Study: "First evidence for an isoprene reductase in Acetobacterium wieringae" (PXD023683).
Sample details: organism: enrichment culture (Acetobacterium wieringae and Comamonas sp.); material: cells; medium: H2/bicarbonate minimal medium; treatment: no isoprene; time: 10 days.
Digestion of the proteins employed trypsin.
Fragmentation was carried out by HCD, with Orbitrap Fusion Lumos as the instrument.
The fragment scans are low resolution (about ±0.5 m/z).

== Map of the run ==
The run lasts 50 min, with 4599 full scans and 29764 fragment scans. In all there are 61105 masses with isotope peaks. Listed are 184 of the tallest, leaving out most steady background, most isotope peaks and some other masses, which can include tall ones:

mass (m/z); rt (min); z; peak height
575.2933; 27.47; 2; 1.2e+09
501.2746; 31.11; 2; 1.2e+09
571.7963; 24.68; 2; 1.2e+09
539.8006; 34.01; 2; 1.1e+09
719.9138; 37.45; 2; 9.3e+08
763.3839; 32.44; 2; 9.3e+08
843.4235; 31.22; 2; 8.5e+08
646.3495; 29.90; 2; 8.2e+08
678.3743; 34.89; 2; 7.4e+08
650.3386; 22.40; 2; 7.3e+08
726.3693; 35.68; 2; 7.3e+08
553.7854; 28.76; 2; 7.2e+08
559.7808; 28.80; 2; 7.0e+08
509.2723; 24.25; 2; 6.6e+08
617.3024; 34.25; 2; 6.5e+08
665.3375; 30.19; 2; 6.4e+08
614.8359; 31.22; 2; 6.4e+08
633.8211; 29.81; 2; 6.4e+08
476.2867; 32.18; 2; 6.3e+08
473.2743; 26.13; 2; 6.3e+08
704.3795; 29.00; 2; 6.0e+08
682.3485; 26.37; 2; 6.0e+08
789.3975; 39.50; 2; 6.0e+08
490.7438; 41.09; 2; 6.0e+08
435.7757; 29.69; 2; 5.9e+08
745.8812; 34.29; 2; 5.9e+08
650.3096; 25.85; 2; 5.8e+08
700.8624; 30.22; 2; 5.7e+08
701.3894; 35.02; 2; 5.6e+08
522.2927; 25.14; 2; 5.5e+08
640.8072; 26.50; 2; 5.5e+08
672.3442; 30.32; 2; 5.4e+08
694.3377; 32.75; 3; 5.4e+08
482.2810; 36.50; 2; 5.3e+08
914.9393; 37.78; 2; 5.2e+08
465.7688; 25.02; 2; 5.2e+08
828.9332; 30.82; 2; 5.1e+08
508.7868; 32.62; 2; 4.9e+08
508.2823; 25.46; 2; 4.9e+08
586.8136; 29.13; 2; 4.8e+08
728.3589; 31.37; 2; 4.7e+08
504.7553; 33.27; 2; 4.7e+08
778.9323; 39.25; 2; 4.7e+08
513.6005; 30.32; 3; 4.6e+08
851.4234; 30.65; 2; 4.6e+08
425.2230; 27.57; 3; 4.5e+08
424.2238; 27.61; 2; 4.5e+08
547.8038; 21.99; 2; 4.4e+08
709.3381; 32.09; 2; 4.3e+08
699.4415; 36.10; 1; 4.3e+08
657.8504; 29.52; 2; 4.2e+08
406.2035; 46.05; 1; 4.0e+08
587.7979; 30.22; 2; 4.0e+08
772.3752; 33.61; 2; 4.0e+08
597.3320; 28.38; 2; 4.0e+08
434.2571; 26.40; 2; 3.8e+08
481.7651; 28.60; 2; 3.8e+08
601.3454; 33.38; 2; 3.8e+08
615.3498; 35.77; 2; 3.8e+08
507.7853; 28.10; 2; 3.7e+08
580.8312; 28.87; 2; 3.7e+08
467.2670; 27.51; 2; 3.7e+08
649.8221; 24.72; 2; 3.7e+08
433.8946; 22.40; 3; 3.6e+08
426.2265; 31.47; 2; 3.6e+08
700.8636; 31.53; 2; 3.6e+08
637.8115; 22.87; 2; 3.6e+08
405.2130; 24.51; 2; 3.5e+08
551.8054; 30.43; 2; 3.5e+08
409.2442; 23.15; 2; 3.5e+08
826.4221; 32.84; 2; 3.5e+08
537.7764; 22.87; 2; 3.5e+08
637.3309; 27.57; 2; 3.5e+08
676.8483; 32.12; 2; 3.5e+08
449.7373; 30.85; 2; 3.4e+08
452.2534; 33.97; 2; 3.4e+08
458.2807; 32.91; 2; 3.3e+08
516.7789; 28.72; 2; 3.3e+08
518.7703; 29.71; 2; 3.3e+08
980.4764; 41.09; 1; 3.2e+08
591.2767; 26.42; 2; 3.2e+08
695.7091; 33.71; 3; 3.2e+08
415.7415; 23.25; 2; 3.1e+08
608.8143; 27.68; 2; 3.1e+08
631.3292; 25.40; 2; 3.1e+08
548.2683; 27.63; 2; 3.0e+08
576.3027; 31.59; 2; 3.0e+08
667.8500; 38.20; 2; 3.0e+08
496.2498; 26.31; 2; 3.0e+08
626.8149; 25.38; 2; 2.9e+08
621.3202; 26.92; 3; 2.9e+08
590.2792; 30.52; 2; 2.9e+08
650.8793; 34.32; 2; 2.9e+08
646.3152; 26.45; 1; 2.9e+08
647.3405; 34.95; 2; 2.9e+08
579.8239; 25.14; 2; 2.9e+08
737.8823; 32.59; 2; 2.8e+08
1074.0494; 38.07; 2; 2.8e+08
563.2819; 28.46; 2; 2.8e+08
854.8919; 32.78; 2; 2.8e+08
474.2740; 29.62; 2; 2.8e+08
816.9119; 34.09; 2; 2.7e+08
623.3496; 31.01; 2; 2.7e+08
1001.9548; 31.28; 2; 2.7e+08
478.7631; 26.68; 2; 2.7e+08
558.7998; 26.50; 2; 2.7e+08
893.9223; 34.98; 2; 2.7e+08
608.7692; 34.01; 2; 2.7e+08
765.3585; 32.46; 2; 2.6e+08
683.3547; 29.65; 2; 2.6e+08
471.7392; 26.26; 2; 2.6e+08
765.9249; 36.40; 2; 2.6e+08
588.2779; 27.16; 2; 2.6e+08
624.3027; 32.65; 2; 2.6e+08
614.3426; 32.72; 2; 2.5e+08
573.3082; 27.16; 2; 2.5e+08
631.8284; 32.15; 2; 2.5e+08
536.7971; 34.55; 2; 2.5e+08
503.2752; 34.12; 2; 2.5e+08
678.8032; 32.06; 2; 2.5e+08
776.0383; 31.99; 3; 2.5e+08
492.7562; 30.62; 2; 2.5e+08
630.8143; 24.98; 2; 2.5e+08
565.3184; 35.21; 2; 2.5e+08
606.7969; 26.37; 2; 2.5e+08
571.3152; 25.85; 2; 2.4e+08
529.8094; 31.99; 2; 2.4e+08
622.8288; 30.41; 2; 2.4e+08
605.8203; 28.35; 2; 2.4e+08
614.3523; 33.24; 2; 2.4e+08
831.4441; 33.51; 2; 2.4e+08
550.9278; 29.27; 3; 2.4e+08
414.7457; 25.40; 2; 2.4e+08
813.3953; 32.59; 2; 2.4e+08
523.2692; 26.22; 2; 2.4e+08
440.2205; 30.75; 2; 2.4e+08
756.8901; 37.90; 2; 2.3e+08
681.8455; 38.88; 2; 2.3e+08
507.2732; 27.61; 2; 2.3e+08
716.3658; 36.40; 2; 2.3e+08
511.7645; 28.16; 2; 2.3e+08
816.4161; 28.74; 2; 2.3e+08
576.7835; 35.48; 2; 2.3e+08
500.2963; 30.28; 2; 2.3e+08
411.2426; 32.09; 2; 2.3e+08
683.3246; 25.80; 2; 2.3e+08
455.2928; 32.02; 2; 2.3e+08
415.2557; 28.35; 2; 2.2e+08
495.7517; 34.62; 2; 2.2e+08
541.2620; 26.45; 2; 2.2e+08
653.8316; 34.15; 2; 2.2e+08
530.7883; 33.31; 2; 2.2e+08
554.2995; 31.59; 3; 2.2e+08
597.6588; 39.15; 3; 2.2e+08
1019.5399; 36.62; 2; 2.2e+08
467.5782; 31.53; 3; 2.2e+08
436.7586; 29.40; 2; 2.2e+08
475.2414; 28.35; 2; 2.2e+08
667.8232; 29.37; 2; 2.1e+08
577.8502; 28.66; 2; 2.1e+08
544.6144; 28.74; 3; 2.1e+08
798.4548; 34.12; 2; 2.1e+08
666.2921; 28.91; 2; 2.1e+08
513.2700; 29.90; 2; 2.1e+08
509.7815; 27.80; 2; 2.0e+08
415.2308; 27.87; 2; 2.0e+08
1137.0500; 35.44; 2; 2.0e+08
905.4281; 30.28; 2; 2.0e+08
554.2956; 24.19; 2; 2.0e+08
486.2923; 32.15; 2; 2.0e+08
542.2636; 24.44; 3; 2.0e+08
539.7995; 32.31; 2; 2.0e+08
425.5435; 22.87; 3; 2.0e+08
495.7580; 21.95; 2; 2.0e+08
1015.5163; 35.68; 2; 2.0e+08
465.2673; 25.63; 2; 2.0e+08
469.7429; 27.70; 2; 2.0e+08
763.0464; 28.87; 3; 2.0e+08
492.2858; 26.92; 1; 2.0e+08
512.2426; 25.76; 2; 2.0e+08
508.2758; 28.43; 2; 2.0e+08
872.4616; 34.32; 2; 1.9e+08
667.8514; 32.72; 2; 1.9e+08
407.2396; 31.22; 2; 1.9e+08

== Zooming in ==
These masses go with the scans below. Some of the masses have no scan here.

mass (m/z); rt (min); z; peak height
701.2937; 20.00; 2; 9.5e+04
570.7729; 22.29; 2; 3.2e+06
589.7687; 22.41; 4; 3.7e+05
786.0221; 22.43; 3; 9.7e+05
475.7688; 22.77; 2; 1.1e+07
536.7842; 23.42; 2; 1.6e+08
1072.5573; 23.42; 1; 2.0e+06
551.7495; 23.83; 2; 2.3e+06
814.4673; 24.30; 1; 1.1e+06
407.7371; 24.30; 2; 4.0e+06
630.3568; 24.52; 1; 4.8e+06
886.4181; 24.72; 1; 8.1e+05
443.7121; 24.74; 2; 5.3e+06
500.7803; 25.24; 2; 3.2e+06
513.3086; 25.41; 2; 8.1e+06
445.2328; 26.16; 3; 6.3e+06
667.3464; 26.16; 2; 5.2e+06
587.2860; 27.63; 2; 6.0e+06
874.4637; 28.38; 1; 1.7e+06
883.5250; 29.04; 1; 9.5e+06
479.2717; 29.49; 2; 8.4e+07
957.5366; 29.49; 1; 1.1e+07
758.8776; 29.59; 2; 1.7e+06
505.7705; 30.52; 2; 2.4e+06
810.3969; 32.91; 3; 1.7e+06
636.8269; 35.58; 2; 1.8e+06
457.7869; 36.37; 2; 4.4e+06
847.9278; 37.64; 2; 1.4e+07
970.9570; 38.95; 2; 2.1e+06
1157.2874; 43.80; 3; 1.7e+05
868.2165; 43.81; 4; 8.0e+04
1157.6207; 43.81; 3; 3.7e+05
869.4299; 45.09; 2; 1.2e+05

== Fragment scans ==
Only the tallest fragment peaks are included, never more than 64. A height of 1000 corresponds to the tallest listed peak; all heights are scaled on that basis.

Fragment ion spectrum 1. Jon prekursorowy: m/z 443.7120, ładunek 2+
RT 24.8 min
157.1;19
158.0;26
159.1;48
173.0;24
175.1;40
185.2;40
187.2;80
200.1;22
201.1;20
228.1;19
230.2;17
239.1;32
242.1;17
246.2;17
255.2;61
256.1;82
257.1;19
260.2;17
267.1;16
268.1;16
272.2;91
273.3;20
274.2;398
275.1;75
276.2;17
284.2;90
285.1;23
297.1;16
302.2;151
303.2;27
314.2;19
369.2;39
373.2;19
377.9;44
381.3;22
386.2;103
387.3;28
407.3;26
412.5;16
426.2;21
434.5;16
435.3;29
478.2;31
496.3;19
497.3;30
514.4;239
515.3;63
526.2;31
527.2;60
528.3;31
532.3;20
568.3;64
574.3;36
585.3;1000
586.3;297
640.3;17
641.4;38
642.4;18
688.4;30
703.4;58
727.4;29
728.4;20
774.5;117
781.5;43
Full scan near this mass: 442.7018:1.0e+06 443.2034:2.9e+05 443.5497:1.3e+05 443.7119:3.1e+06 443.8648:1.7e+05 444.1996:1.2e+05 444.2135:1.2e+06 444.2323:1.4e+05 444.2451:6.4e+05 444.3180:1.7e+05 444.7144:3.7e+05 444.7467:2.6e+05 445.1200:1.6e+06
Interpreted peaks: y1 +R (175.1) | y2 +P (272.2) | y3 +N (386.2) | y4 +Q (514.4) | y5 +A (585.3) | b2 +DW (302.2) | y1-NH3 (158.0) | y2-NH3 (255.2) | y3-NH3 (369.2) | y4-NH3 (497.3) | y5-NH3 (568.3) | b2-H2O (284.2) | a2 (274.2) | Imm-W (159.1) | y3 M+1 (387.3) | y4 M+1 (515.3) | y5 M+1 (586.3)
Possible sequences: {"DWAQNPR": 0.99}

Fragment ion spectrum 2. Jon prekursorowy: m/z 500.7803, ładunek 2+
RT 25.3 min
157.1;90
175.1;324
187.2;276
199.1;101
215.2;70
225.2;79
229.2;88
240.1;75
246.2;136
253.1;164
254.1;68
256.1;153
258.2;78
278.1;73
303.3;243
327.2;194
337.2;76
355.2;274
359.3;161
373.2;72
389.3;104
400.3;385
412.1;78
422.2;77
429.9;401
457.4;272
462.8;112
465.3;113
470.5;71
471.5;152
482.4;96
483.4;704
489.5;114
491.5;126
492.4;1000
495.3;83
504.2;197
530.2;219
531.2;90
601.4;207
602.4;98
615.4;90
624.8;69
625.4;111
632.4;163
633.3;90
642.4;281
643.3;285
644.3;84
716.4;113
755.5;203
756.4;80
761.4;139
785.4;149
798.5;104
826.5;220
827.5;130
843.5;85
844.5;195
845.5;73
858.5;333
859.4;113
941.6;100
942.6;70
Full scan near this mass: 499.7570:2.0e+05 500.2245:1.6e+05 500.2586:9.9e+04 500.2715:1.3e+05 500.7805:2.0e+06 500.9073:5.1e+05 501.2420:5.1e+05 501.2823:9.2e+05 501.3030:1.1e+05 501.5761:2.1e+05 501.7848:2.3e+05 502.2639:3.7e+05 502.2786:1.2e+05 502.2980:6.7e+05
Interpreted peaks: y1 +R (175.1) | y2 +A (246.2) | y3 +L (359.3) | y5 +LE (601.4) | y6 +D (716.4) | y7 +Q (844.5) | b3 +RQD (400.3) | b5 +LE (642.4) | b6 +L (755.5) | b7 +A (826.5) | y1-H2O (157.1) | y2-NH3 (229.2) | y4-H2O (470.5) | b4-H2O (495.3) | b5-NH3 (625.4) | a7 (798.5) | y5 M+1 (602.4) | b6 M+1 (756.4) | y7 M+1 (845.5)
Possible sequences: {"RQDLELAR": 0.85, "something else": 0.15}

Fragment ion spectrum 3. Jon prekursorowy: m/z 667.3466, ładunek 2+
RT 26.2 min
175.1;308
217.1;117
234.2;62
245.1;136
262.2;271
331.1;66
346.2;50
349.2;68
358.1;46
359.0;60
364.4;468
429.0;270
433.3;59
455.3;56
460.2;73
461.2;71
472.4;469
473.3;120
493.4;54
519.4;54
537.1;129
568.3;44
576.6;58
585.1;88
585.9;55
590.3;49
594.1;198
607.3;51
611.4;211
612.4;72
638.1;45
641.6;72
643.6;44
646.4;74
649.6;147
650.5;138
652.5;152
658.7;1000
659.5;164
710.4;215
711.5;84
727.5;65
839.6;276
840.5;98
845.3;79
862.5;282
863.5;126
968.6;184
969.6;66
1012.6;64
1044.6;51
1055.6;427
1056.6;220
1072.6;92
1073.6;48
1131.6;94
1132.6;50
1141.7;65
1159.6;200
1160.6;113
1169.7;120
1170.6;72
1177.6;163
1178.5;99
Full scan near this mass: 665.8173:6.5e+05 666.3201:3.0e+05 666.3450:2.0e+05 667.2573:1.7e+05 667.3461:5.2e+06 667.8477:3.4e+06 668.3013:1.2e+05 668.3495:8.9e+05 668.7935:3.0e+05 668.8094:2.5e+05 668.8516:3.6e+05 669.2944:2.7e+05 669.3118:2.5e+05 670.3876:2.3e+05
Interpreted peaks: y1 +R (175.1) | y4 +PIS (472.4) | y6 +VR (727.5) | y6++ (364.4) | y7++ +E (429.0) | y8++ +E (493.4) | y10++ +NS (594.1) | b3 +FNS (349.2) | b5 +EE (607.3) | b7 +VR (862.5) | b10 +PIS (1159.6) | y4-NH3 (455.3) | y5-NH3 (611.4) | y6-NH3 (710.4) | y7-NH3 (839.6) | y8-NH3 (968.6) | y10-NH3 (1169.7) | b2-NH3 (245.1) | b3-H2O (331.1) | b4-H2O (460.2) | b5-NH3 (590.3) | b10-H2O (1141.7) | a2 (234.2) | a9 (1044.6) | b2 or y2 (262.2) | y9++ or b9++ (537.1) | b9-NH3 or y9-NH3 (1055.6) | y9 or b9 (1072.6) | prec-H2O++ (658.7) | y4 M+1 (473.3) | y5-NH3 M+1 (612.4) | y6-NH3 M+1 (711.5) | y7-NH3 M+1 (840.5) | b7 M+1 (863.5) | y8-NH3 M+1 (969.6) | b10 M+1 (1160.6) | y10-NH3 M+1 (1170.6)
Possible sequences: {"FNSEEVRPISR": 0.99}

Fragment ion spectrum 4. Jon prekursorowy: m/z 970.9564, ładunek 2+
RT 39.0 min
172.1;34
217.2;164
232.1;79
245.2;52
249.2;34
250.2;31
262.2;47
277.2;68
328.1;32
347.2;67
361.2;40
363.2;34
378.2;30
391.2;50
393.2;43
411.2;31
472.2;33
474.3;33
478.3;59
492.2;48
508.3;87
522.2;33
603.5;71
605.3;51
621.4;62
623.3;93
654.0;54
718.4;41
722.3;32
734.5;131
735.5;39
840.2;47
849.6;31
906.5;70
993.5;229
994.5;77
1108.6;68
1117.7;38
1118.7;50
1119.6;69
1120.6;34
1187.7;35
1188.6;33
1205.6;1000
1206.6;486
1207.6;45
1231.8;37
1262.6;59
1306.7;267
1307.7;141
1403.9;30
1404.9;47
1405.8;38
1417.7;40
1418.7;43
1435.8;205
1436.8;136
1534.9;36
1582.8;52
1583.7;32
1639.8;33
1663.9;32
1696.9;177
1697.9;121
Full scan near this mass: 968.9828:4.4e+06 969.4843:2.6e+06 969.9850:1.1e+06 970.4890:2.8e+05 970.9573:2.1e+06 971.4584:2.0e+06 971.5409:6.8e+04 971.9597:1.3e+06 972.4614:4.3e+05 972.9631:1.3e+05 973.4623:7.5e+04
Interpreted peaks: y2 +GR (232.1) | y3 +E (361.2) | y4 +F (508.3) | y5 +L (621.4) | y6 +I (734.5) | y7 +D (849.6) | y8 +G (906.5) | y9 +S (993.5) | y10 +D (1108.6) | y11 +P (1205.6) | y12 +T (1306.7) | y12++ (654.0) | y13 +E (1435.8) | y14 +F (1582.8) | y15 +G (1639.8) | y16 +G (1696.9) | b2 +MI (245.2) | b12 (1207.6) | y11-H2O (1187.7) | y13-H2O (1417.7) | y13-NH3 (1418.7) | a2 (217.2) | a5 (478.3) | y6 M+1 (735.5) | y9 M+1 (994.5) | y11 M+1 (1206.6) | y12 M+1 (1307.7) | y13 M+1 (1436.8) | y14 M+1 (1583.7) | y16 M+1 (1697.9)
Possible sequences: {"MIGGFETPDSGDILFEGR": 0.99}

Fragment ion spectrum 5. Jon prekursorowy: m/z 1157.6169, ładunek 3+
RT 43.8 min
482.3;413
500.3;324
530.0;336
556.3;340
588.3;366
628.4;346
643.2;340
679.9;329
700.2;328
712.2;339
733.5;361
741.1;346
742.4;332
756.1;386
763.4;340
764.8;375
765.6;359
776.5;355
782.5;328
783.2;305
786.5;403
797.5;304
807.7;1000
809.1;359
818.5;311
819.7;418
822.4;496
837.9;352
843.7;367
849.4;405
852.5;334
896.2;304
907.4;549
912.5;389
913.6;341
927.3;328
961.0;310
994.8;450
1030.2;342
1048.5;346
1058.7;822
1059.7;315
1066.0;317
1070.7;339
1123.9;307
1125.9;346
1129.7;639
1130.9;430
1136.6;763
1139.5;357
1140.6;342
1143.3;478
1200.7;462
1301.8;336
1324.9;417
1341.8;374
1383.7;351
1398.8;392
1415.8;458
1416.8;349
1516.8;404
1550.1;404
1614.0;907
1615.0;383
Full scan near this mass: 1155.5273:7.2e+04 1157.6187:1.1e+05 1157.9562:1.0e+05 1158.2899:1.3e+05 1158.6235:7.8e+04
Interpreted peaks: y5 (588.3) | y9 (1058.7) | y10 +A (1129.7) | y11 +A (1200.7) | y12 +T (1301.8) | y15 +GAS (1516.8) | y16 +P (1614.0) | b5 (500.3) | y9 M+1 (1059.7) | y10 M+1 (1130.9) | y16 M+1 (1615.0)
Possible sequences: {"LGTEVVSSADN(+0.98)TIAGLLGASPGASTAAPIM(+15.99)LTVLQK": 0.50, "LGTEVVSSADNTIAGLLGASPGASTAAPIM(+15.99)LTVLQK with an M+1 precursor": 0.35}
Deamidation and a 13C precursor both add about 1 Da.

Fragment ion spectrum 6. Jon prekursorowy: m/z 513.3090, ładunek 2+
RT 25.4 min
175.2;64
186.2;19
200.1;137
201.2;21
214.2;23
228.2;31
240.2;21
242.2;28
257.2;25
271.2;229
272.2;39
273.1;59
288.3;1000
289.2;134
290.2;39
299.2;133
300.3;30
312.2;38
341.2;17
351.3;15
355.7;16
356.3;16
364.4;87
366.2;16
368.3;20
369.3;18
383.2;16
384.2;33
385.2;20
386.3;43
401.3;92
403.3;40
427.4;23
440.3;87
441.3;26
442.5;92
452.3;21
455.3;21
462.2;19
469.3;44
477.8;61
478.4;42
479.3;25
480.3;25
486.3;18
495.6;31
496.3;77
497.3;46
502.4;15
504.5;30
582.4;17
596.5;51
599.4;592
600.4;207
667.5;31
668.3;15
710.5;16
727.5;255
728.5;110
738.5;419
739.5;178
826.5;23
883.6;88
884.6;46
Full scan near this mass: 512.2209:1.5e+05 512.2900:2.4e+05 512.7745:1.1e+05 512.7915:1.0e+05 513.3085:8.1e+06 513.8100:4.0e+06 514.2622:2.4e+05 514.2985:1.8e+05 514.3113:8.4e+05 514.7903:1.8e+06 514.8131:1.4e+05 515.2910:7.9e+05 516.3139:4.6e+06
Interpreted peaks: y1 +R (175.2) | y2 +I (288.3) | y3 +D (403.3) | y4 +V (502.4) | y5 +P (599.4) | y6 +K (727.5) | y6++ (364.4) | y7 +V (826.5) | y8 +G (883.6) | y8++ (442.5) | b3 +AAG (200.1) | b4 +V (299.2) | b5 +K (427.4) | b8 +PVD (738.5) | y3-NH3 (386.3) | a4 or y2-NH3 (271.2) | y5 M+1 (600.4) | y6 M+1 (728.5) | b8 M+1 (739.5) | y8 M+1 (884.6)
Possible sequences: {"AAGVKPVDIR": 0.99}

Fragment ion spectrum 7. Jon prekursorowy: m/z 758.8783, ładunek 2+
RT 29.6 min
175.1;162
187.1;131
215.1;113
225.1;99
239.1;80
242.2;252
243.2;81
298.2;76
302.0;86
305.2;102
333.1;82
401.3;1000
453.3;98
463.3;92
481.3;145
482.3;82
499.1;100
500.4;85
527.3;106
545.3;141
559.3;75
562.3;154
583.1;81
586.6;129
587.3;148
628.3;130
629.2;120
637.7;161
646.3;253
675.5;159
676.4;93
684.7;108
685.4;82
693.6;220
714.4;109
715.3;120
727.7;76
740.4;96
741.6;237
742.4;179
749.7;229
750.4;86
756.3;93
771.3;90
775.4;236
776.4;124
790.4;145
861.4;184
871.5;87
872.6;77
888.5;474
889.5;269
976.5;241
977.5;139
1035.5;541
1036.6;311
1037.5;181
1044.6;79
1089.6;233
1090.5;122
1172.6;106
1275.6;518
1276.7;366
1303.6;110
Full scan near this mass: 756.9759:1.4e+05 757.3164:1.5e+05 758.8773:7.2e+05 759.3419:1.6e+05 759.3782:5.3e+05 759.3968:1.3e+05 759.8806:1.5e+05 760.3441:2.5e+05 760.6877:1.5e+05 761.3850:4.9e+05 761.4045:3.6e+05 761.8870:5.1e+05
Interpreted peaks: y3 +TGK (305.2) | y5 +QE (562.3) | y6 +L (675.5) | y7 +D (790.4) | y8 +A (861.4) | y9 +D (976.5) | y10 +L (1089.6) | y12 +GE (1275.6) | b2 +IQ (242.2) | y2-NH3 (187.1) | b2-NH3 (225.1) | a6 (628.3) | y5-NH3 or y10++ (545.3) | y9 M+1 (977.5) | y10 M+1 (1090.5) | y12 M+1 (1276.7)
Possible sequences: {"IQGELDADLQETGK": 0.99}

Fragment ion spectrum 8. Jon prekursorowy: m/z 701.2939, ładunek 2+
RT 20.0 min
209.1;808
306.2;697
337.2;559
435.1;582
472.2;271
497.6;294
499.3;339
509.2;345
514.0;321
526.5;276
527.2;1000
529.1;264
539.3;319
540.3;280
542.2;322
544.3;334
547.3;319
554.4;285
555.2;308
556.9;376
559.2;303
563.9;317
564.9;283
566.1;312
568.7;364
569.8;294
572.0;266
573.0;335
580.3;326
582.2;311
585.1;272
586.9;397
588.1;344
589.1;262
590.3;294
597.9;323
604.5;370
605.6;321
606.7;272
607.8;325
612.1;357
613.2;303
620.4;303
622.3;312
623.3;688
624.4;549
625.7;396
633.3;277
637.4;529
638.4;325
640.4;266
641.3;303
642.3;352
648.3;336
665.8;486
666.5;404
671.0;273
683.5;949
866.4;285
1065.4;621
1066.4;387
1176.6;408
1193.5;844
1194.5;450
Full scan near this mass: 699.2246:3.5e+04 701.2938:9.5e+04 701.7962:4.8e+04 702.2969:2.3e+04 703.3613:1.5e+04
Interpreted peaks: y2 +MR (306.2) | y5 +TDD (637.4) | y8++ +QND (497.6) | y9 +A (1065.4) | y10 +Q (1193.5) | y11++ +H (665.8) | b2 +AH (209.1) | b3 +Q (337.2) | b6-NH3 (633.3) | y7 or b8 (866.4) | y9 M+1 (1066.4) | y10 M+1 (1194.5)
Possible sequences: {"AHQAQNDTDDMR": 0.99}

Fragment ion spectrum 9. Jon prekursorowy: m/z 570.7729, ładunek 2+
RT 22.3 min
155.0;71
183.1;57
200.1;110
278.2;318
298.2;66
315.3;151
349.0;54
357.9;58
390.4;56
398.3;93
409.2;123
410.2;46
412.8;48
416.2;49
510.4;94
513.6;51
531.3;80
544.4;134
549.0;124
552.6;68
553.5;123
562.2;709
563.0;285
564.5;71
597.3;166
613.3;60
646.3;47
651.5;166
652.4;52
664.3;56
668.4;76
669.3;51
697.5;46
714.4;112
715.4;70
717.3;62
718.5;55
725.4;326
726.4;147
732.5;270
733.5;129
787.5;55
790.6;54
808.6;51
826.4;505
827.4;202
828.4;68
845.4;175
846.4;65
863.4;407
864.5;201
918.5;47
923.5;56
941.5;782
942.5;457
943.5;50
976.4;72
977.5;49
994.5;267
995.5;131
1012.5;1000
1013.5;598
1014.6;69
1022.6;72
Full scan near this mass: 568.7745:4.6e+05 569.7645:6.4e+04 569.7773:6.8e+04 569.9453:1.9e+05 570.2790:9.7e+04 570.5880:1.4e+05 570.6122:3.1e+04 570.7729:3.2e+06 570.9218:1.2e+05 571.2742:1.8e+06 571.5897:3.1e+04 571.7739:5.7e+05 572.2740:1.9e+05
Interpreted peaks: y2 +MK (278.2) | y3 +M (409.2) | y4 +T (510.4) | y5 +S (597.3) | y6 +A (668.4) | y7 +G (725.4) | y8 +T (826.4) | y9 +D (941.5) | y10 +A (1012.5) | b2 +KA (200.1) | b3 +D (315.3) | b4 +T (416.2) | b6 +GA (544.4) | b8 +ST (732.5) | b9 +M (863.4) | b10 +M (994.5) | y9-H2O (923.5) | b2-NH3 (183.1) | b3-NH3 (298.2) | b4-H2O (398.3) | b7-H2O (613.3) | b8-H2O (714.4) | b9-H2O (845.4) | b10-H2O (976.4) | prec-H2O++ (562.2) | y3 M+1 (410.2) | y7 M+1 (726.4) | b8 M+1 (733.5) | y8 M+1 (827.4) | b9 M+1 (864.5) | y9 M+1 (942.5) | y10 M+1 (1013.5)
Possible sequences: {"KADTGASTMMK": 0.99}

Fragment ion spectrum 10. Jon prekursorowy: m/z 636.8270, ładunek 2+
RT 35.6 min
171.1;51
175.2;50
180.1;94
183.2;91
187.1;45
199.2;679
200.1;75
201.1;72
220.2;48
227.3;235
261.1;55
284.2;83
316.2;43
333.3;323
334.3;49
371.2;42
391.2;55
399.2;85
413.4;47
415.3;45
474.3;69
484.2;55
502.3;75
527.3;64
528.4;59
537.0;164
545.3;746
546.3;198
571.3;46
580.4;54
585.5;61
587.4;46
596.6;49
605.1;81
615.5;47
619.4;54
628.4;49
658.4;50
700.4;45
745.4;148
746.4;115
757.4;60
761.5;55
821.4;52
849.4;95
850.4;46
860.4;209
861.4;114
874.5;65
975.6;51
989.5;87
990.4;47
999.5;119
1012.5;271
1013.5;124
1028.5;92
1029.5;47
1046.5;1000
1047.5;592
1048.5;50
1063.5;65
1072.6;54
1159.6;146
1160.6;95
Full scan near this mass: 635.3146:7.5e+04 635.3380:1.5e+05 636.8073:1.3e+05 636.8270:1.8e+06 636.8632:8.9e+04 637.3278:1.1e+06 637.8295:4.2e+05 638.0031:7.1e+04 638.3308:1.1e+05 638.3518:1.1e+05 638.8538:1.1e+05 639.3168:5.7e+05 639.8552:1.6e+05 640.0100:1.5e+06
Interpreted peaks: y2 +WK (333.3) | y4 +PD (545.3) | y5 +L (658.4) | y6 +S (745.4) | y7 +D (860.4) | y8 +E (989.5) | y9 +G (1046.5) | y10 +L (1159.6) | y10++ (580.4) | b2 +LL (227.3) | b3 +G (284.2) | b4 +E (413.4) | b6 +DS (615.5) | y2-NH3 (316.2) | y4-H2O (527.3) | y9-H2O (1028.5) | a2 (199.2) | a7 (700.4) | y4 M+1 (546.3) | y7 M+1 (861.4) | y8 M+1 (990.4) | y9 M+1 (1047.5) | y10 M+1 (1160.6)
Possible sequences: {"LLGEDSLPDWK": 0.99}

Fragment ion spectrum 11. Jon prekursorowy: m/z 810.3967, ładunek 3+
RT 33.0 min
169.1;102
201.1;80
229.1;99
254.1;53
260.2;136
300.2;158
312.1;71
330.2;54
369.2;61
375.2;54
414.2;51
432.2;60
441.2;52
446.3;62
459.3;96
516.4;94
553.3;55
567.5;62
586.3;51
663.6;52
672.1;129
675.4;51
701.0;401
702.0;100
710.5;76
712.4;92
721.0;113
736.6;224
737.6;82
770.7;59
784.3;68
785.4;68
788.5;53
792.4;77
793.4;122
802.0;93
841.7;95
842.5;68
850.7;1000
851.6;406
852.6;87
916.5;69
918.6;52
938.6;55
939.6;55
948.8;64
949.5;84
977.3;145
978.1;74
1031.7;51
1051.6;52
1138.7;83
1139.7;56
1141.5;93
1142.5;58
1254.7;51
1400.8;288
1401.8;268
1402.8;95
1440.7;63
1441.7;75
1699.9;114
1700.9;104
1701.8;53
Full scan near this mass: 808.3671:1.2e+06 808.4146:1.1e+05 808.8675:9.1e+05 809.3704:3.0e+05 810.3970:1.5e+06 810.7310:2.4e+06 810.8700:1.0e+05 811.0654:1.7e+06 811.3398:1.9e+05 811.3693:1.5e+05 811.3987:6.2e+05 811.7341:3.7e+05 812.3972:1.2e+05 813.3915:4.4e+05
Interpreted peaks: y2 +LK (260.2) | y3 +D (375.2) | y4 +A (446.3) | y6 +ND (675.4) | y7 +I (788.5) | y8 +K (916.5) | y9 +D (1031.7) | y13 (1400.8) | y14++ +A (736.6) | y15++ +M (802.0) | y16 +P (1699.9) | y16++ (850.7) | y16+++ (567.5) | y18++ +PV (948.8) | y19++ +G (977.3) | b5 (330.2) | y16-H2O++ (841.7) | y18-H2O++ (939.6) | b3-NH3 (169.1) | b5-H2O (312.1) | b6-H2O (459.3) | b9-H2O (712.4) | b7-H2O or y9++ (516.4) | y13++ or y20+++ (701.0) | y13 M+1 (1401.8) | y16 M+1 (1700.9)
Possible sequences: {"GGAGSFGPVPMAPNSADKINDADLK": 0.99}

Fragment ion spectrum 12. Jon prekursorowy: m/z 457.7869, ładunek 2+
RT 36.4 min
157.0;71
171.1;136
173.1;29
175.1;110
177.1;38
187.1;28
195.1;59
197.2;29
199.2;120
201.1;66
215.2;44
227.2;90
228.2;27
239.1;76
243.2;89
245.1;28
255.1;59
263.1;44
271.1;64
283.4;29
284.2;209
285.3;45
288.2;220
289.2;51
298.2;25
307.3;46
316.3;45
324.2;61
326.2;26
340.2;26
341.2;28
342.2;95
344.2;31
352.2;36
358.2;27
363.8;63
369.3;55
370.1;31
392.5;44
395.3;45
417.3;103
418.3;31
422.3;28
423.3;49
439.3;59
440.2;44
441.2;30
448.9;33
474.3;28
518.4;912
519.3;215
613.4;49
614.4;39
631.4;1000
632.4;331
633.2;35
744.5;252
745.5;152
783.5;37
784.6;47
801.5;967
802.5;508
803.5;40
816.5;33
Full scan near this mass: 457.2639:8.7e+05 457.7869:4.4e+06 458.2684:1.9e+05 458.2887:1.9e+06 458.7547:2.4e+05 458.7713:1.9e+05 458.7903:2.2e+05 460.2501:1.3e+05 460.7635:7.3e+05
Interpreted peaks: y1 +R (175.1) | y2 +L (288.2) | y3 +E (417.3) | y4 +T (518.4) | y5 +L (631.4) | y6 +L (744.5) | y7 +G (801.5) | b2 +LG (171.1) | b3 +L (284.2) | y5-H2O (613.4) | y7-H2O (783.5) | a4 (369.3) | y3 M+1 (418.3) | y4 M+1 (519.3) | y5 M+1 (632.4) | y6 M+1 (745.5) | y7 M+1 (802.5)
Possible sequences: {"LGLLTELR": 0.99}

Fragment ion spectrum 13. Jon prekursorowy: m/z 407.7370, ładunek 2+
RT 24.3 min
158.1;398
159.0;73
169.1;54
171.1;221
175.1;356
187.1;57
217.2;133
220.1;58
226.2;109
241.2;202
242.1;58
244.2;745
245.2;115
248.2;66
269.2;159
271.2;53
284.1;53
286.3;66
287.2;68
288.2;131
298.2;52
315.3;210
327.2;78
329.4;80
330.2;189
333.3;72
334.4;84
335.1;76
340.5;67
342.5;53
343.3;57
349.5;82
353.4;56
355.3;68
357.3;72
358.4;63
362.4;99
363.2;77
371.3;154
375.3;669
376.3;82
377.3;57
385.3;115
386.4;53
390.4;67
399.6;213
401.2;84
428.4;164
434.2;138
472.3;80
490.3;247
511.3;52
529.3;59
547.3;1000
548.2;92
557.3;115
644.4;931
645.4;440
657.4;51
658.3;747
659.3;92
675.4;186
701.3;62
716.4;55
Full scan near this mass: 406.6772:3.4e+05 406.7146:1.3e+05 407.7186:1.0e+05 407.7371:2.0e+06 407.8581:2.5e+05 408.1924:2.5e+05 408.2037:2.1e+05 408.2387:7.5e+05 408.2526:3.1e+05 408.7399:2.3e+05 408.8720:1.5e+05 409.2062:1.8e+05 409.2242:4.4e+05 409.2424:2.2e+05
Interpreted peaks: y2 +PK (244.2) | y3 +A (315.3) | y4 +I (428.4) | y5 +E (557.3) | y6 +S (644.4) | b2 +AV (171.1) | y2-H2O (226.2) | y3-NH3 (298.2) | a5 (472.3) | y6 M+1 (645.4)
Possible sequences: {"AVSEIAPK": 0.85, "something else": 0.15}

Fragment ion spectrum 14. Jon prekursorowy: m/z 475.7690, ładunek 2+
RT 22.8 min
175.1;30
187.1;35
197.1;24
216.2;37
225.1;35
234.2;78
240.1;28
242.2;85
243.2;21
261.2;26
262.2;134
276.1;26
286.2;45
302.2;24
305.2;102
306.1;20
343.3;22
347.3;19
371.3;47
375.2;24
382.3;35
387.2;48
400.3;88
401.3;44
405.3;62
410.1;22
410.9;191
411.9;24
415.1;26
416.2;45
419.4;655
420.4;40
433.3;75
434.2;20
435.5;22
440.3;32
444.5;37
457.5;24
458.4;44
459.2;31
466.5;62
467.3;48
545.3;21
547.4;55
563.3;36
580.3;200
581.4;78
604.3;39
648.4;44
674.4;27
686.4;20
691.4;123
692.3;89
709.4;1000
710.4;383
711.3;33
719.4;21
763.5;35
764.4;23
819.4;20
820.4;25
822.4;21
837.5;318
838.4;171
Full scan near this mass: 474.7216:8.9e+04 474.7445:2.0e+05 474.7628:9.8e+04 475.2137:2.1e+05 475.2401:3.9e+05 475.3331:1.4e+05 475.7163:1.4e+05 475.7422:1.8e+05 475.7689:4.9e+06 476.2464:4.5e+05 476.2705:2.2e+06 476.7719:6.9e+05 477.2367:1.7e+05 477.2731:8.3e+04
Interpreted peaks: y2 +SK (234.2) | y3 +A (305.2) | y4 +Q (433.3) | y5 +F (580.3) | y6 +E (709.4) | y7 +K (837.5) | y7++ (419.4) | b2 +IK (242.2) | b3 +E (371.3) | y2-H2O (216.2) | y4-NH3 (416.2) | y5-NH3 (563.3) | y6-H2O (691.4) | y7-NH3 (820.4) | b2-NH3 (225.1) | a3 (343.3) | y4 M+1 (434.2) | y5 M+1 (581.4) | y6 M+1 (710.4) | y7 M+1 (838.4)
Possible sequences: {"IKEFQASK": 0.98}

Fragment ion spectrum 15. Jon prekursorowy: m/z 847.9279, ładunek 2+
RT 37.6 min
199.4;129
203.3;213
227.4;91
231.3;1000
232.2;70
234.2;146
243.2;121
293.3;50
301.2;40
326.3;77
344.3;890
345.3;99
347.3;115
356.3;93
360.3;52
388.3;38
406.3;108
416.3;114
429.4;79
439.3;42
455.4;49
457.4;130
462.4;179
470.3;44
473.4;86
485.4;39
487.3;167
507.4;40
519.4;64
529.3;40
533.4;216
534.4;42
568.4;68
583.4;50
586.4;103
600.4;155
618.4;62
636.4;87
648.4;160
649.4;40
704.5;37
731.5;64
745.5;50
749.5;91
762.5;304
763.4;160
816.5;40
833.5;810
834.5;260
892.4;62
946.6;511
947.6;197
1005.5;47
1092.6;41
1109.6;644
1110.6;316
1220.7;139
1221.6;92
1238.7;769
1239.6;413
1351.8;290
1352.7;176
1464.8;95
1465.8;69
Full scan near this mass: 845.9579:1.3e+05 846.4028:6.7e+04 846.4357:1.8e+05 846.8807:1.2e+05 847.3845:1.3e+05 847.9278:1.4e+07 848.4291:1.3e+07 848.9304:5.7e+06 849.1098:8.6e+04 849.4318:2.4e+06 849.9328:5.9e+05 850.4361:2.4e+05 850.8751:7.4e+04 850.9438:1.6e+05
Interpreted peaks: y2 +SK (234.2) | y3 +I (347.3) | y4 +D (462.4) | y5 +A (533.4) | y6 +D (648.4) | y7 +N (762.5) | y8 +A (833.5) | y9 +I (946.6) | y10 +Y (1109.6) | y11 +E (1238.7) | y12 +I (1351.8) | y13 +L (1464.8) | b2 +TE (231.3) | b3 +L (344.3) | b4 +I (457.4) | b5 +E (586.4) | b6 +Y (749.5) | y7-NH3 (745.5) | y8-NH3 (816.5) | y10-NH3 (1092.6) | y11-H2O (1220.7) | b3-H2O (326.3) | b4-H2O (439.3) | b5-H2O (568.4) | b6-H2O (731.5) | a2 (203.3) | a4 (429.4) | y5 M+1 (534.4) | y6 M+1 (649.4) | y7 M+1 (763.4) | y8 M+1 (834.5) | y9 M+1 (947.6) | y10 M+1 (1110.6) | y11 M+1 (1239.6) | y12 M+1 (1352.7) | y13 M+1 (1465.8)
Possible sequences: {"TELIEYIANDADISK": 0.99}

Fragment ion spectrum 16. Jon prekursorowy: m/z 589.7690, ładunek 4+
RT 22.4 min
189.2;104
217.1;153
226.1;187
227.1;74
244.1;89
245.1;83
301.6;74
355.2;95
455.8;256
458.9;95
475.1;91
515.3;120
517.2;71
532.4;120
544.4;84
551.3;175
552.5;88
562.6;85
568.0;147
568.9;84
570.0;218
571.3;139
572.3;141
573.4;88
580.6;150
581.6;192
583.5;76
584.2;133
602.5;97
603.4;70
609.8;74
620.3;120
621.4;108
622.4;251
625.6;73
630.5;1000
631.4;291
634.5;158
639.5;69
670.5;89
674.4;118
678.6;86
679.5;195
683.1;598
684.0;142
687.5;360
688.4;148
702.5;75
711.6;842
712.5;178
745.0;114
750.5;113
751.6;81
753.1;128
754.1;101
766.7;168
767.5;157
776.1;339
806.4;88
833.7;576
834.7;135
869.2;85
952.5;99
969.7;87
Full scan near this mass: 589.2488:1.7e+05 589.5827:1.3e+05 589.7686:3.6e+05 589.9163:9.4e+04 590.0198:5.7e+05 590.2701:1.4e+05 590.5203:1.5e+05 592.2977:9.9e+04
Interpreted peaks: y3 +HAK (355.2) | y5 +PV (551.3) | y6 +A (622.4) | y7 +K (750.5) | y9 +SD (952.5) | y11++ +GE (570.0) | y12++ +E (634.5) | y13++ +P (683.1) | y14++ +G (711.6) | y15++ +E (776.1) | y16++ +D (833.7) | y17++ +A (869.2) | y19++ +NS (969.7) | b2 +SE (217.1) | b6 (620.3) | b8 +AD (806.4) | b12++ (609.8) | y12-H2O++ (625.6) | y14-H2O++ (702.5) | b5-H2O (515.3) | a2 (189.2)
Possible sequences: {"SETTNSADEGPEGESDKAPVHAK": 0.99}

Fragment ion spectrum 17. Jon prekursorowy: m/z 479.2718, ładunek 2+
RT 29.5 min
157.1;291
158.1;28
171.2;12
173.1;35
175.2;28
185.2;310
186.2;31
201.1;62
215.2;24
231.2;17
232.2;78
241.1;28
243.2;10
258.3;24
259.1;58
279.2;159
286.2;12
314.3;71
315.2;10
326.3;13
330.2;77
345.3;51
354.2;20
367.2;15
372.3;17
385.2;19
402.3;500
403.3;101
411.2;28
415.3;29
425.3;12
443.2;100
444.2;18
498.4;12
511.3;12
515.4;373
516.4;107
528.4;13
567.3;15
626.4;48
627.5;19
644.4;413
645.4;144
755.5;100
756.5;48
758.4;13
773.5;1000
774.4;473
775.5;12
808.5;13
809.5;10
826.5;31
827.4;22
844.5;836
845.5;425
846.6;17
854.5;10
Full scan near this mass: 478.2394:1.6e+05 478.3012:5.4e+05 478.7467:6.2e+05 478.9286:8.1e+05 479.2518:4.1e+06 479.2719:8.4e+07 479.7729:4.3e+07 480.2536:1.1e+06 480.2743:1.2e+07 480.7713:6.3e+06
Interpreted peaks: y1 +R (175.2) | y2 +G (232.2) | y3 +L (345.3) | y4 +G (402.3) | y5 +I (515.4) | y5++ (258.3) | y6 +E (644.4) | y7 +E (773.5) | y8 +A (844.5) | b2 +IA (185.2) | b3 +E (314.3) | b4 +E (443.2) | y2-NH3 (215.2) | y6-H2O (626.4) | y8-H2O (826.5) | a4 (415.3) | a2 or y1-H2O (157.1) | y7-H2O or a8 (755.5) | y4 M+1 (403.3) | b4 M+1 (444.2) | y5 M+1 (516.4) | y6 M+1 (645.4) | y7 M+1 (774.4) | y8 M+1 (845.5)
Possible sequences: {"IAEEIGLGR": 0.99}

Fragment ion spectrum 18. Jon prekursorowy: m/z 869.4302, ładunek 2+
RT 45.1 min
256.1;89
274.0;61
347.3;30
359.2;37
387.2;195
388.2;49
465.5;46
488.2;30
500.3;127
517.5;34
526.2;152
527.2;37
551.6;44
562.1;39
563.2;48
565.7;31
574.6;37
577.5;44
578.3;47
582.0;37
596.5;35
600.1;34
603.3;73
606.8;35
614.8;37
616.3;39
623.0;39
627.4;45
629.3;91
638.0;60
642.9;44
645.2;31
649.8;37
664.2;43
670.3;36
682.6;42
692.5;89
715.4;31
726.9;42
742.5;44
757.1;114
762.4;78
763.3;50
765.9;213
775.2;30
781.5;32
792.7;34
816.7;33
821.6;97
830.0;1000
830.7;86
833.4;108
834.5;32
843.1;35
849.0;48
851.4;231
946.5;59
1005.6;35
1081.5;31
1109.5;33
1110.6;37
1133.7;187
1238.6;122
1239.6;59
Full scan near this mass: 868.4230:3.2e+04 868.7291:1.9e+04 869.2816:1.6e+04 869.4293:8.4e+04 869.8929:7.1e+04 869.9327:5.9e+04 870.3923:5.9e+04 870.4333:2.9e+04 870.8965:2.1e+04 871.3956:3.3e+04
Against scan 15, the neutral mass is about 43.00 Da heavier. Shared peaks include scan 15's y3, y7, y8, y9, y10 and y11. Shifted by that mass: scan 15's b3 to 387.2, b4 to 500.3, b5 to 629.3.
Interpreted peaks: y3 +ISK (347.3) | y7 (762.4) | y8 +A (833.4) | y9 +I (946.5) | y10 +Y (1109.5) | y11 +E (1238.6) | b3 +(+43.01)-TEL (387.2) | b4 +I (500.3) | b5 +E (629.3) | b2-H2O (256.1) | a3 (359.2) | b3 M+1 (388.2) | y7 M+1 (763.3) | y8 M+1 (834.5) | y11 M+1 (1239.6)
Possible sequences: {"(+43.01)-TELIEYIANDADISK": 0.90}

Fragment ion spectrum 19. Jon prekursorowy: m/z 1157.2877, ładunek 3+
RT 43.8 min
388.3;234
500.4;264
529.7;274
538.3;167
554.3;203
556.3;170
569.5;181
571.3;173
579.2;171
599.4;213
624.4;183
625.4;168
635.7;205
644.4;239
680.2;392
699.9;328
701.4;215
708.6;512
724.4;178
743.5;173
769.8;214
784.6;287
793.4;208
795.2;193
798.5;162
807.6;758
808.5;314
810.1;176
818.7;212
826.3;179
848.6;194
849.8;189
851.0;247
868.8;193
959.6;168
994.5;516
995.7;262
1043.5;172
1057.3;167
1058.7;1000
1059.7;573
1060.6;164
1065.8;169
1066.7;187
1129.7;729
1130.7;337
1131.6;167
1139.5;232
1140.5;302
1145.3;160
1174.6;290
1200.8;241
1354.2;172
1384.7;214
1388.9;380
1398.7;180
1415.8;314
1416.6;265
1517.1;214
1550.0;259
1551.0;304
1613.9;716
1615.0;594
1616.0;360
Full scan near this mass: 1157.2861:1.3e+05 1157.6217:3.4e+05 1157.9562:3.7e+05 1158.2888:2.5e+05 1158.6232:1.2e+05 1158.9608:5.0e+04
Interpreted peaks: y3 +LQK (388.3) | y6 +LTV (701.4) | y7 +M(+15.99) (848.6) | y9 +PI (1058.7) | y10 +A (1129.7) | y11 +A (1200.8) | y13 +ST (1388.9) | y16 +PGA (1613.9) | y16++ (807.6) | y17++ +S (851.0) | b5 (500.4) | b6 +V (599.4) | b10 (959.6) | b12 +NT (1174.6) | b13++ +I (644.4) | b15 +AG (1415.8) | b15++ (708.6) | b15-NH3 (1398.7) | y5-NH3 or a6 (571.3) | y9 M+1 (1059.7) | y10 M+1 (1130.7) | b15 M+1 (1416.6) | y16 M+1 (1615.0)
Possible sequences: {"LGTEVVSSADNTIAGLLGASPGASTAAPIM(+15.99)LTVLQK": 0.90}

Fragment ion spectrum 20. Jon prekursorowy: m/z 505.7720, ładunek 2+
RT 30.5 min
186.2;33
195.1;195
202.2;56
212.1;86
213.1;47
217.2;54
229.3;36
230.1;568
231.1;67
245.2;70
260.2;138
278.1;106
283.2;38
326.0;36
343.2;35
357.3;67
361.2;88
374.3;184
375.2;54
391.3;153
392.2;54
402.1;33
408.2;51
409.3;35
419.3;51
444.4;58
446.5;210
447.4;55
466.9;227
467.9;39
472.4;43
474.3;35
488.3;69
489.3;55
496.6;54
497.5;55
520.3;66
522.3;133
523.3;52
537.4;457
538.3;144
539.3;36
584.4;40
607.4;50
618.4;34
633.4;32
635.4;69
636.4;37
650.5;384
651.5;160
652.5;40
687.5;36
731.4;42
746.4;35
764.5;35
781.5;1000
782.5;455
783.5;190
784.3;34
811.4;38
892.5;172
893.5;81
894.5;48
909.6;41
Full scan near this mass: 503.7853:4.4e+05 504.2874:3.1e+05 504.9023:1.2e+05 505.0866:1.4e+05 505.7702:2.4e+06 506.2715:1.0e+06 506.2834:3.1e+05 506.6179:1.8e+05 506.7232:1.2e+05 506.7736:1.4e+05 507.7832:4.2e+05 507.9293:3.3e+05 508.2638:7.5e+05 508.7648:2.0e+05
Interpreted peaks: y2 +LK (260.2) | y3 +N (374.3) | y4 +Y (537.4) | y5 +I (650.5) | y6 +M (781.5) | y6++ (391.3) | y7 +Q (909.6) | b2 +TQ (230.1) | b3 +M (361.2) | b4 +I (474.3) | y3-NH3 (357.3) | y4-NH3 (520.3) | y5-NH3 (633.4) | y6-NH3 (764.5) | y7-NH3 (892.5) | b2-H2O (212.1) | b3-H2O (343.2) | a2 (202.2) | y3 M+1 (375.2) | y4 M+1 (538.3) | y5 M+1 (651.5) | y6 M+1 (782.5) | y7-NH3 M+1 (893.5)
Possible sequences: {"TQMIYNLK": 0.99}

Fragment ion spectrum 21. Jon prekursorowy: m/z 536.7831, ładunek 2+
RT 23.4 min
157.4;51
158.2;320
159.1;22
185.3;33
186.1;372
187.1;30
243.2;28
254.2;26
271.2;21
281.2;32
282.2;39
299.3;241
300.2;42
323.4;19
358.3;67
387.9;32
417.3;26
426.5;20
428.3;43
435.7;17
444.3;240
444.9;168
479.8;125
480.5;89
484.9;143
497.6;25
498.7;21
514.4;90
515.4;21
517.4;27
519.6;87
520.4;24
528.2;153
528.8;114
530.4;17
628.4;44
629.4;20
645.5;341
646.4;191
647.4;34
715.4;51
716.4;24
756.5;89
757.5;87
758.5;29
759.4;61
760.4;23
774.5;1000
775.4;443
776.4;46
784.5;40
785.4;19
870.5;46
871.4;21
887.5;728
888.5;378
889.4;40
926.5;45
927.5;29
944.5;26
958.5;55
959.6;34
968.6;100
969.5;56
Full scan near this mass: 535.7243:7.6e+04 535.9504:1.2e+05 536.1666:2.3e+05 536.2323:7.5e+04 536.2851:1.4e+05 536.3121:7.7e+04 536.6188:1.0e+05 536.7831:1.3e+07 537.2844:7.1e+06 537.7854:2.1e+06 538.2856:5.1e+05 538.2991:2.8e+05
Interpreted peaks: y3 +PNK (358.3) | y4 +R (514.4) | y5 +M (645.5) | y6 +E (774.5) | y6++ (387.9) | y7 +I (887.5) | y7++ (444.3) | y8 +A (958.5) | y8++ (479.8) | b2 +NA (186.1) | b3 +I (299.3) | b4 +E (428.3) | b6 +MR (715.4) | b8 +PN (926.5) | y2-H2O (243.2) | y5-NH3 (628.4) | y6-H2O (756.5) | y7-NH3 (870.5) | b3-H2O (281.2) | b3-NH3 (282.2) | a2 (158.2) | a3 (271.2) | a7 (784.5) | y4 M+1 (515.4) | y5-NH3 M+1 (629.4) | y5 M+1 (646.4) | b6 M+1 (716.4) | y6 M+1 (775.4) | y7-NH3 M+1 (871.4) | y7 M+1 (888.5) | b8 M+1 (927.5) | y8 M+1 (959.6)
Possible sequences: {"NAIEMRPNK": 0.99}

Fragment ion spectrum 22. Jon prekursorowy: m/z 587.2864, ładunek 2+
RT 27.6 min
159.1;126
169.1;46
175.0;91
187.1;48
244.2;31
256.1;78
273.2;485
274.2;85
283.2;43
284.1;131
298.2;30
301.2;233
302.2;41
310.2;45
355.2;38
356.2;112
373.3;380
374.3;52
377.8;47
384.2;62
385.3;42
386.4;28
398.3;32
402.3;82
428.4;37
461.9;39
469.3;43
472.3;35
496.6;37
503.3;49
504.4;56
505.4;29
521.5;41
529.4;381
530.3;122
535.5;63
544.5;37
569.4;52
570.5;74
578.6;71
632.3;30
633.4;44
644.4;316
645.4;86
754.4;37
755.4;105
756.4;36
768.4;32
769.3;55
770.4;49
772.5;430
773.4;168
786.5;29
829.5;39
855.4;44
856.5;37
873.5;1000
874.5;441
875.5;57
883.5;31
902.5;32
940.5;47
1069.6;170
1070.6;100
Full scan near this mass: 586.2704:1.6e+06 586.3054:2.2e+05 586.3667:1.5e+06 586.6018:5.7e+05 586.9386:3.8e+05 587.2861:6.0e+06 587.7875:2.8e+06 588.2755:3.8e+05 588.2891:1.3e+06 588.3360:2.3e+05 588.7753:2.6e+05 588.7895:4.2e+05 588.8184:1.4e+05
Interpreted peaks: y1 +R (175.0) | y3 +PT (373.3) | y4 +V (472.3) | y5 +G (529.4) | y6 +D (644.4) | y7 +Q (772.5) | y8 +T (873.5) | b2 +NW (301.2) | b3 +T (402.3) | b4 +Q (530.3) | b5 +D (645.4) | y3-H2O (355.2) | y3-NH3 (356.2) | y7-H2O (754.4) | y7-NH3 (755.4) | y8-H2O (855.4) | b2-H2O (283.2) | b2-NH3 (284.1) | b3-H2O (384.2) | a2 (273.2) | Imm-W (159.1) | y7-NH3 M+1 (756.4) | y7 M+1 (773.4) | y8 M+1 (874.5)
Possible sequences: {"NWTQDGVPTR": 0.99}

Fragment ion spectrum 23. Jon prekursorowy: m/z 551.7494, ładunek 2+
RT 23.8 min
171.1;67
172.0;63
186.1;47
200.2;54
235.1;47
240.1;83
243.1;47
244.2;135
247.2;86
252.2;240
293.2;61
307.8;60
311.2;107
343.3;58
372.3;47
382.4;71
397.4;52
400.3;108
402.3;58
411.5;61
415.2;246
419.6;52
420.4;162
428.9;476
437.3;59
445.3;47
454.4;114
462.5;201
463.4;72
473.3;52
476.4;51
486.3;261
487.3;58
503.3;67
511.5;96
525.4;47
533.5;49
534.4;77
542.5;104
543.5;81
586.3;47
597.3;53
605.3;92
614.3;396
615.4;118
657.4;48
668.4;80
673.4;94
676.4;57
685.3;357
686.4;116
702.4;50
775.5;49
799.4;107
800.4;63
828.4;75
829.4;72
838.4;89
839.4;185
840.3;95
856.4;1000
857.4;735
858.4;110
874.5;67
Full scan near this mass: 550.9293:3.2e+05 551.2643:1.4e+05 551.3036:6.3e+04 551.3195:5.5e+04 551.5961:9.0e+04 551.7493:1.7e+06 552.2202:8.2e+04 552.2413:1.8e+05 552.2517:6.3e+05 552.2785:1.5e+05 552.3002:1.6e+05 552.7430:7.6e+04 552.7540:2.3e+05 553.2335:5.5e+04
Interpreted peaks: y2 +ID (247.2) | b2 +NH (252.2) | b3 +Y (415.2) | b4 +A (486.3) | b5 +Q (614.3) | b6 +A (685.3) | b7 +N (799.4) | b8 +G (856.4) | b8++ (428.9) | b2-NH3 (235.1) | b5-NH3 (597.3) | b8-H2O (838.4) | b8-NH3 (839.4) | a5 (586.3) | a6 (657.4) | a8 (828.4) | b7++ or y4-H2O (400.3) | b4 M+1 (487.3) | b5 M+1 (615.4) | b6 M+1 (686.4) | b7 M+1 (800.4) | b8-NH3 M+1 (840.3)
Possible sequences: {"NHYAQANGID": 0.99}

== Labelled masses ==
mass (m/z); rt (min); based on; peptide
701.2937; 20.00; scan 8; AHQAQNDTDDMR
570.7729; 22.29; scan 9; KADTGASTMMK
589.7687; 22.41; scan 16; SETTNSADEGPEGESDKAPVHAK
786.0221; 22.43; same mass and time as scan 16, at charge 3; SETTNSADEGPEGESDKAPVHAK
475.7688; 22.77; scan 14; IKEFQASK
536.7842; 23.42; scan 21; NAIEMRPNK
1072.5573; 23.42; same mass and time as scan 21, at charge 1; NAIEMRPNK
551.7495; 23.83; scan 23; NHYAQANGID
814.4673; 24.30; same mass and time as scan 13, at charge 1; AVSEIAPK
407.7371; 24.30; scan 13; AVSEIAPK
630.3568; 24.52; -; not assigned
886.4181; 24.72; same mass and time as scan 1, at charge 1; DWAQNPR
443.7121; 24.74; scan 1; DWAQNPR
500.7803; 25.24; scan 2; RQDLELAR
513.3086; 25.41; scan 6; AAGVKPVDIR
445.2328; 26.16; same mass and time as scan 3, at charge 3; FNSEEVRPISR
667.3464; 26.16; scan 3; FNSEEVRPISR
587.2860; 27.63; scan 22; NWTQDGVPTR
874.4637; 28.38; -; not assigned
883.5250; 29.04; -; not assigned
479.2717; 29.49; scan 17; IAEEIGLGR
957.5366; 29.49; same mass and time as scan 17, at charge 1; IAEEIGLGR
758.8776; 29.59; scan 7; IQGELDADLQETGK
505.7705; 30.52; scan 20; TQMIYNLK
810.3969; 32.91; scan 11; GGAGSFGPVPMAPNSADKINDADLK
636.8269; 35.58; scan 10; LLGEDSLPDWK
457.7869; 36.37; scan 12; LGLLTELR
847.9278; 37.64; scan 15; TELIEYIANDADISK
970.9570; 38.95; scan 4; MIGGFETPDSGDILFEGR
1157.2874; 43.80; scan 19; LGTEVVSSADNTIAGLLGASPGASTAAPIM(+15.99)LTVLQK
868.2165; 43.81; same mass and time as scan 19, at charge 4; LGTEVVSSADNTIAGLLGASPGASTAAPIM(+15.99)LTVLQK
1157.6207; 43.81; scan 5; LGTEVVSSADN(+0.98)TIAGLLGASPGASTAAPIM(+15.99)LTVLQK (uncertain)
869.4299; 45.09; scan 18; (+43.01)-TELIEYIANDADISK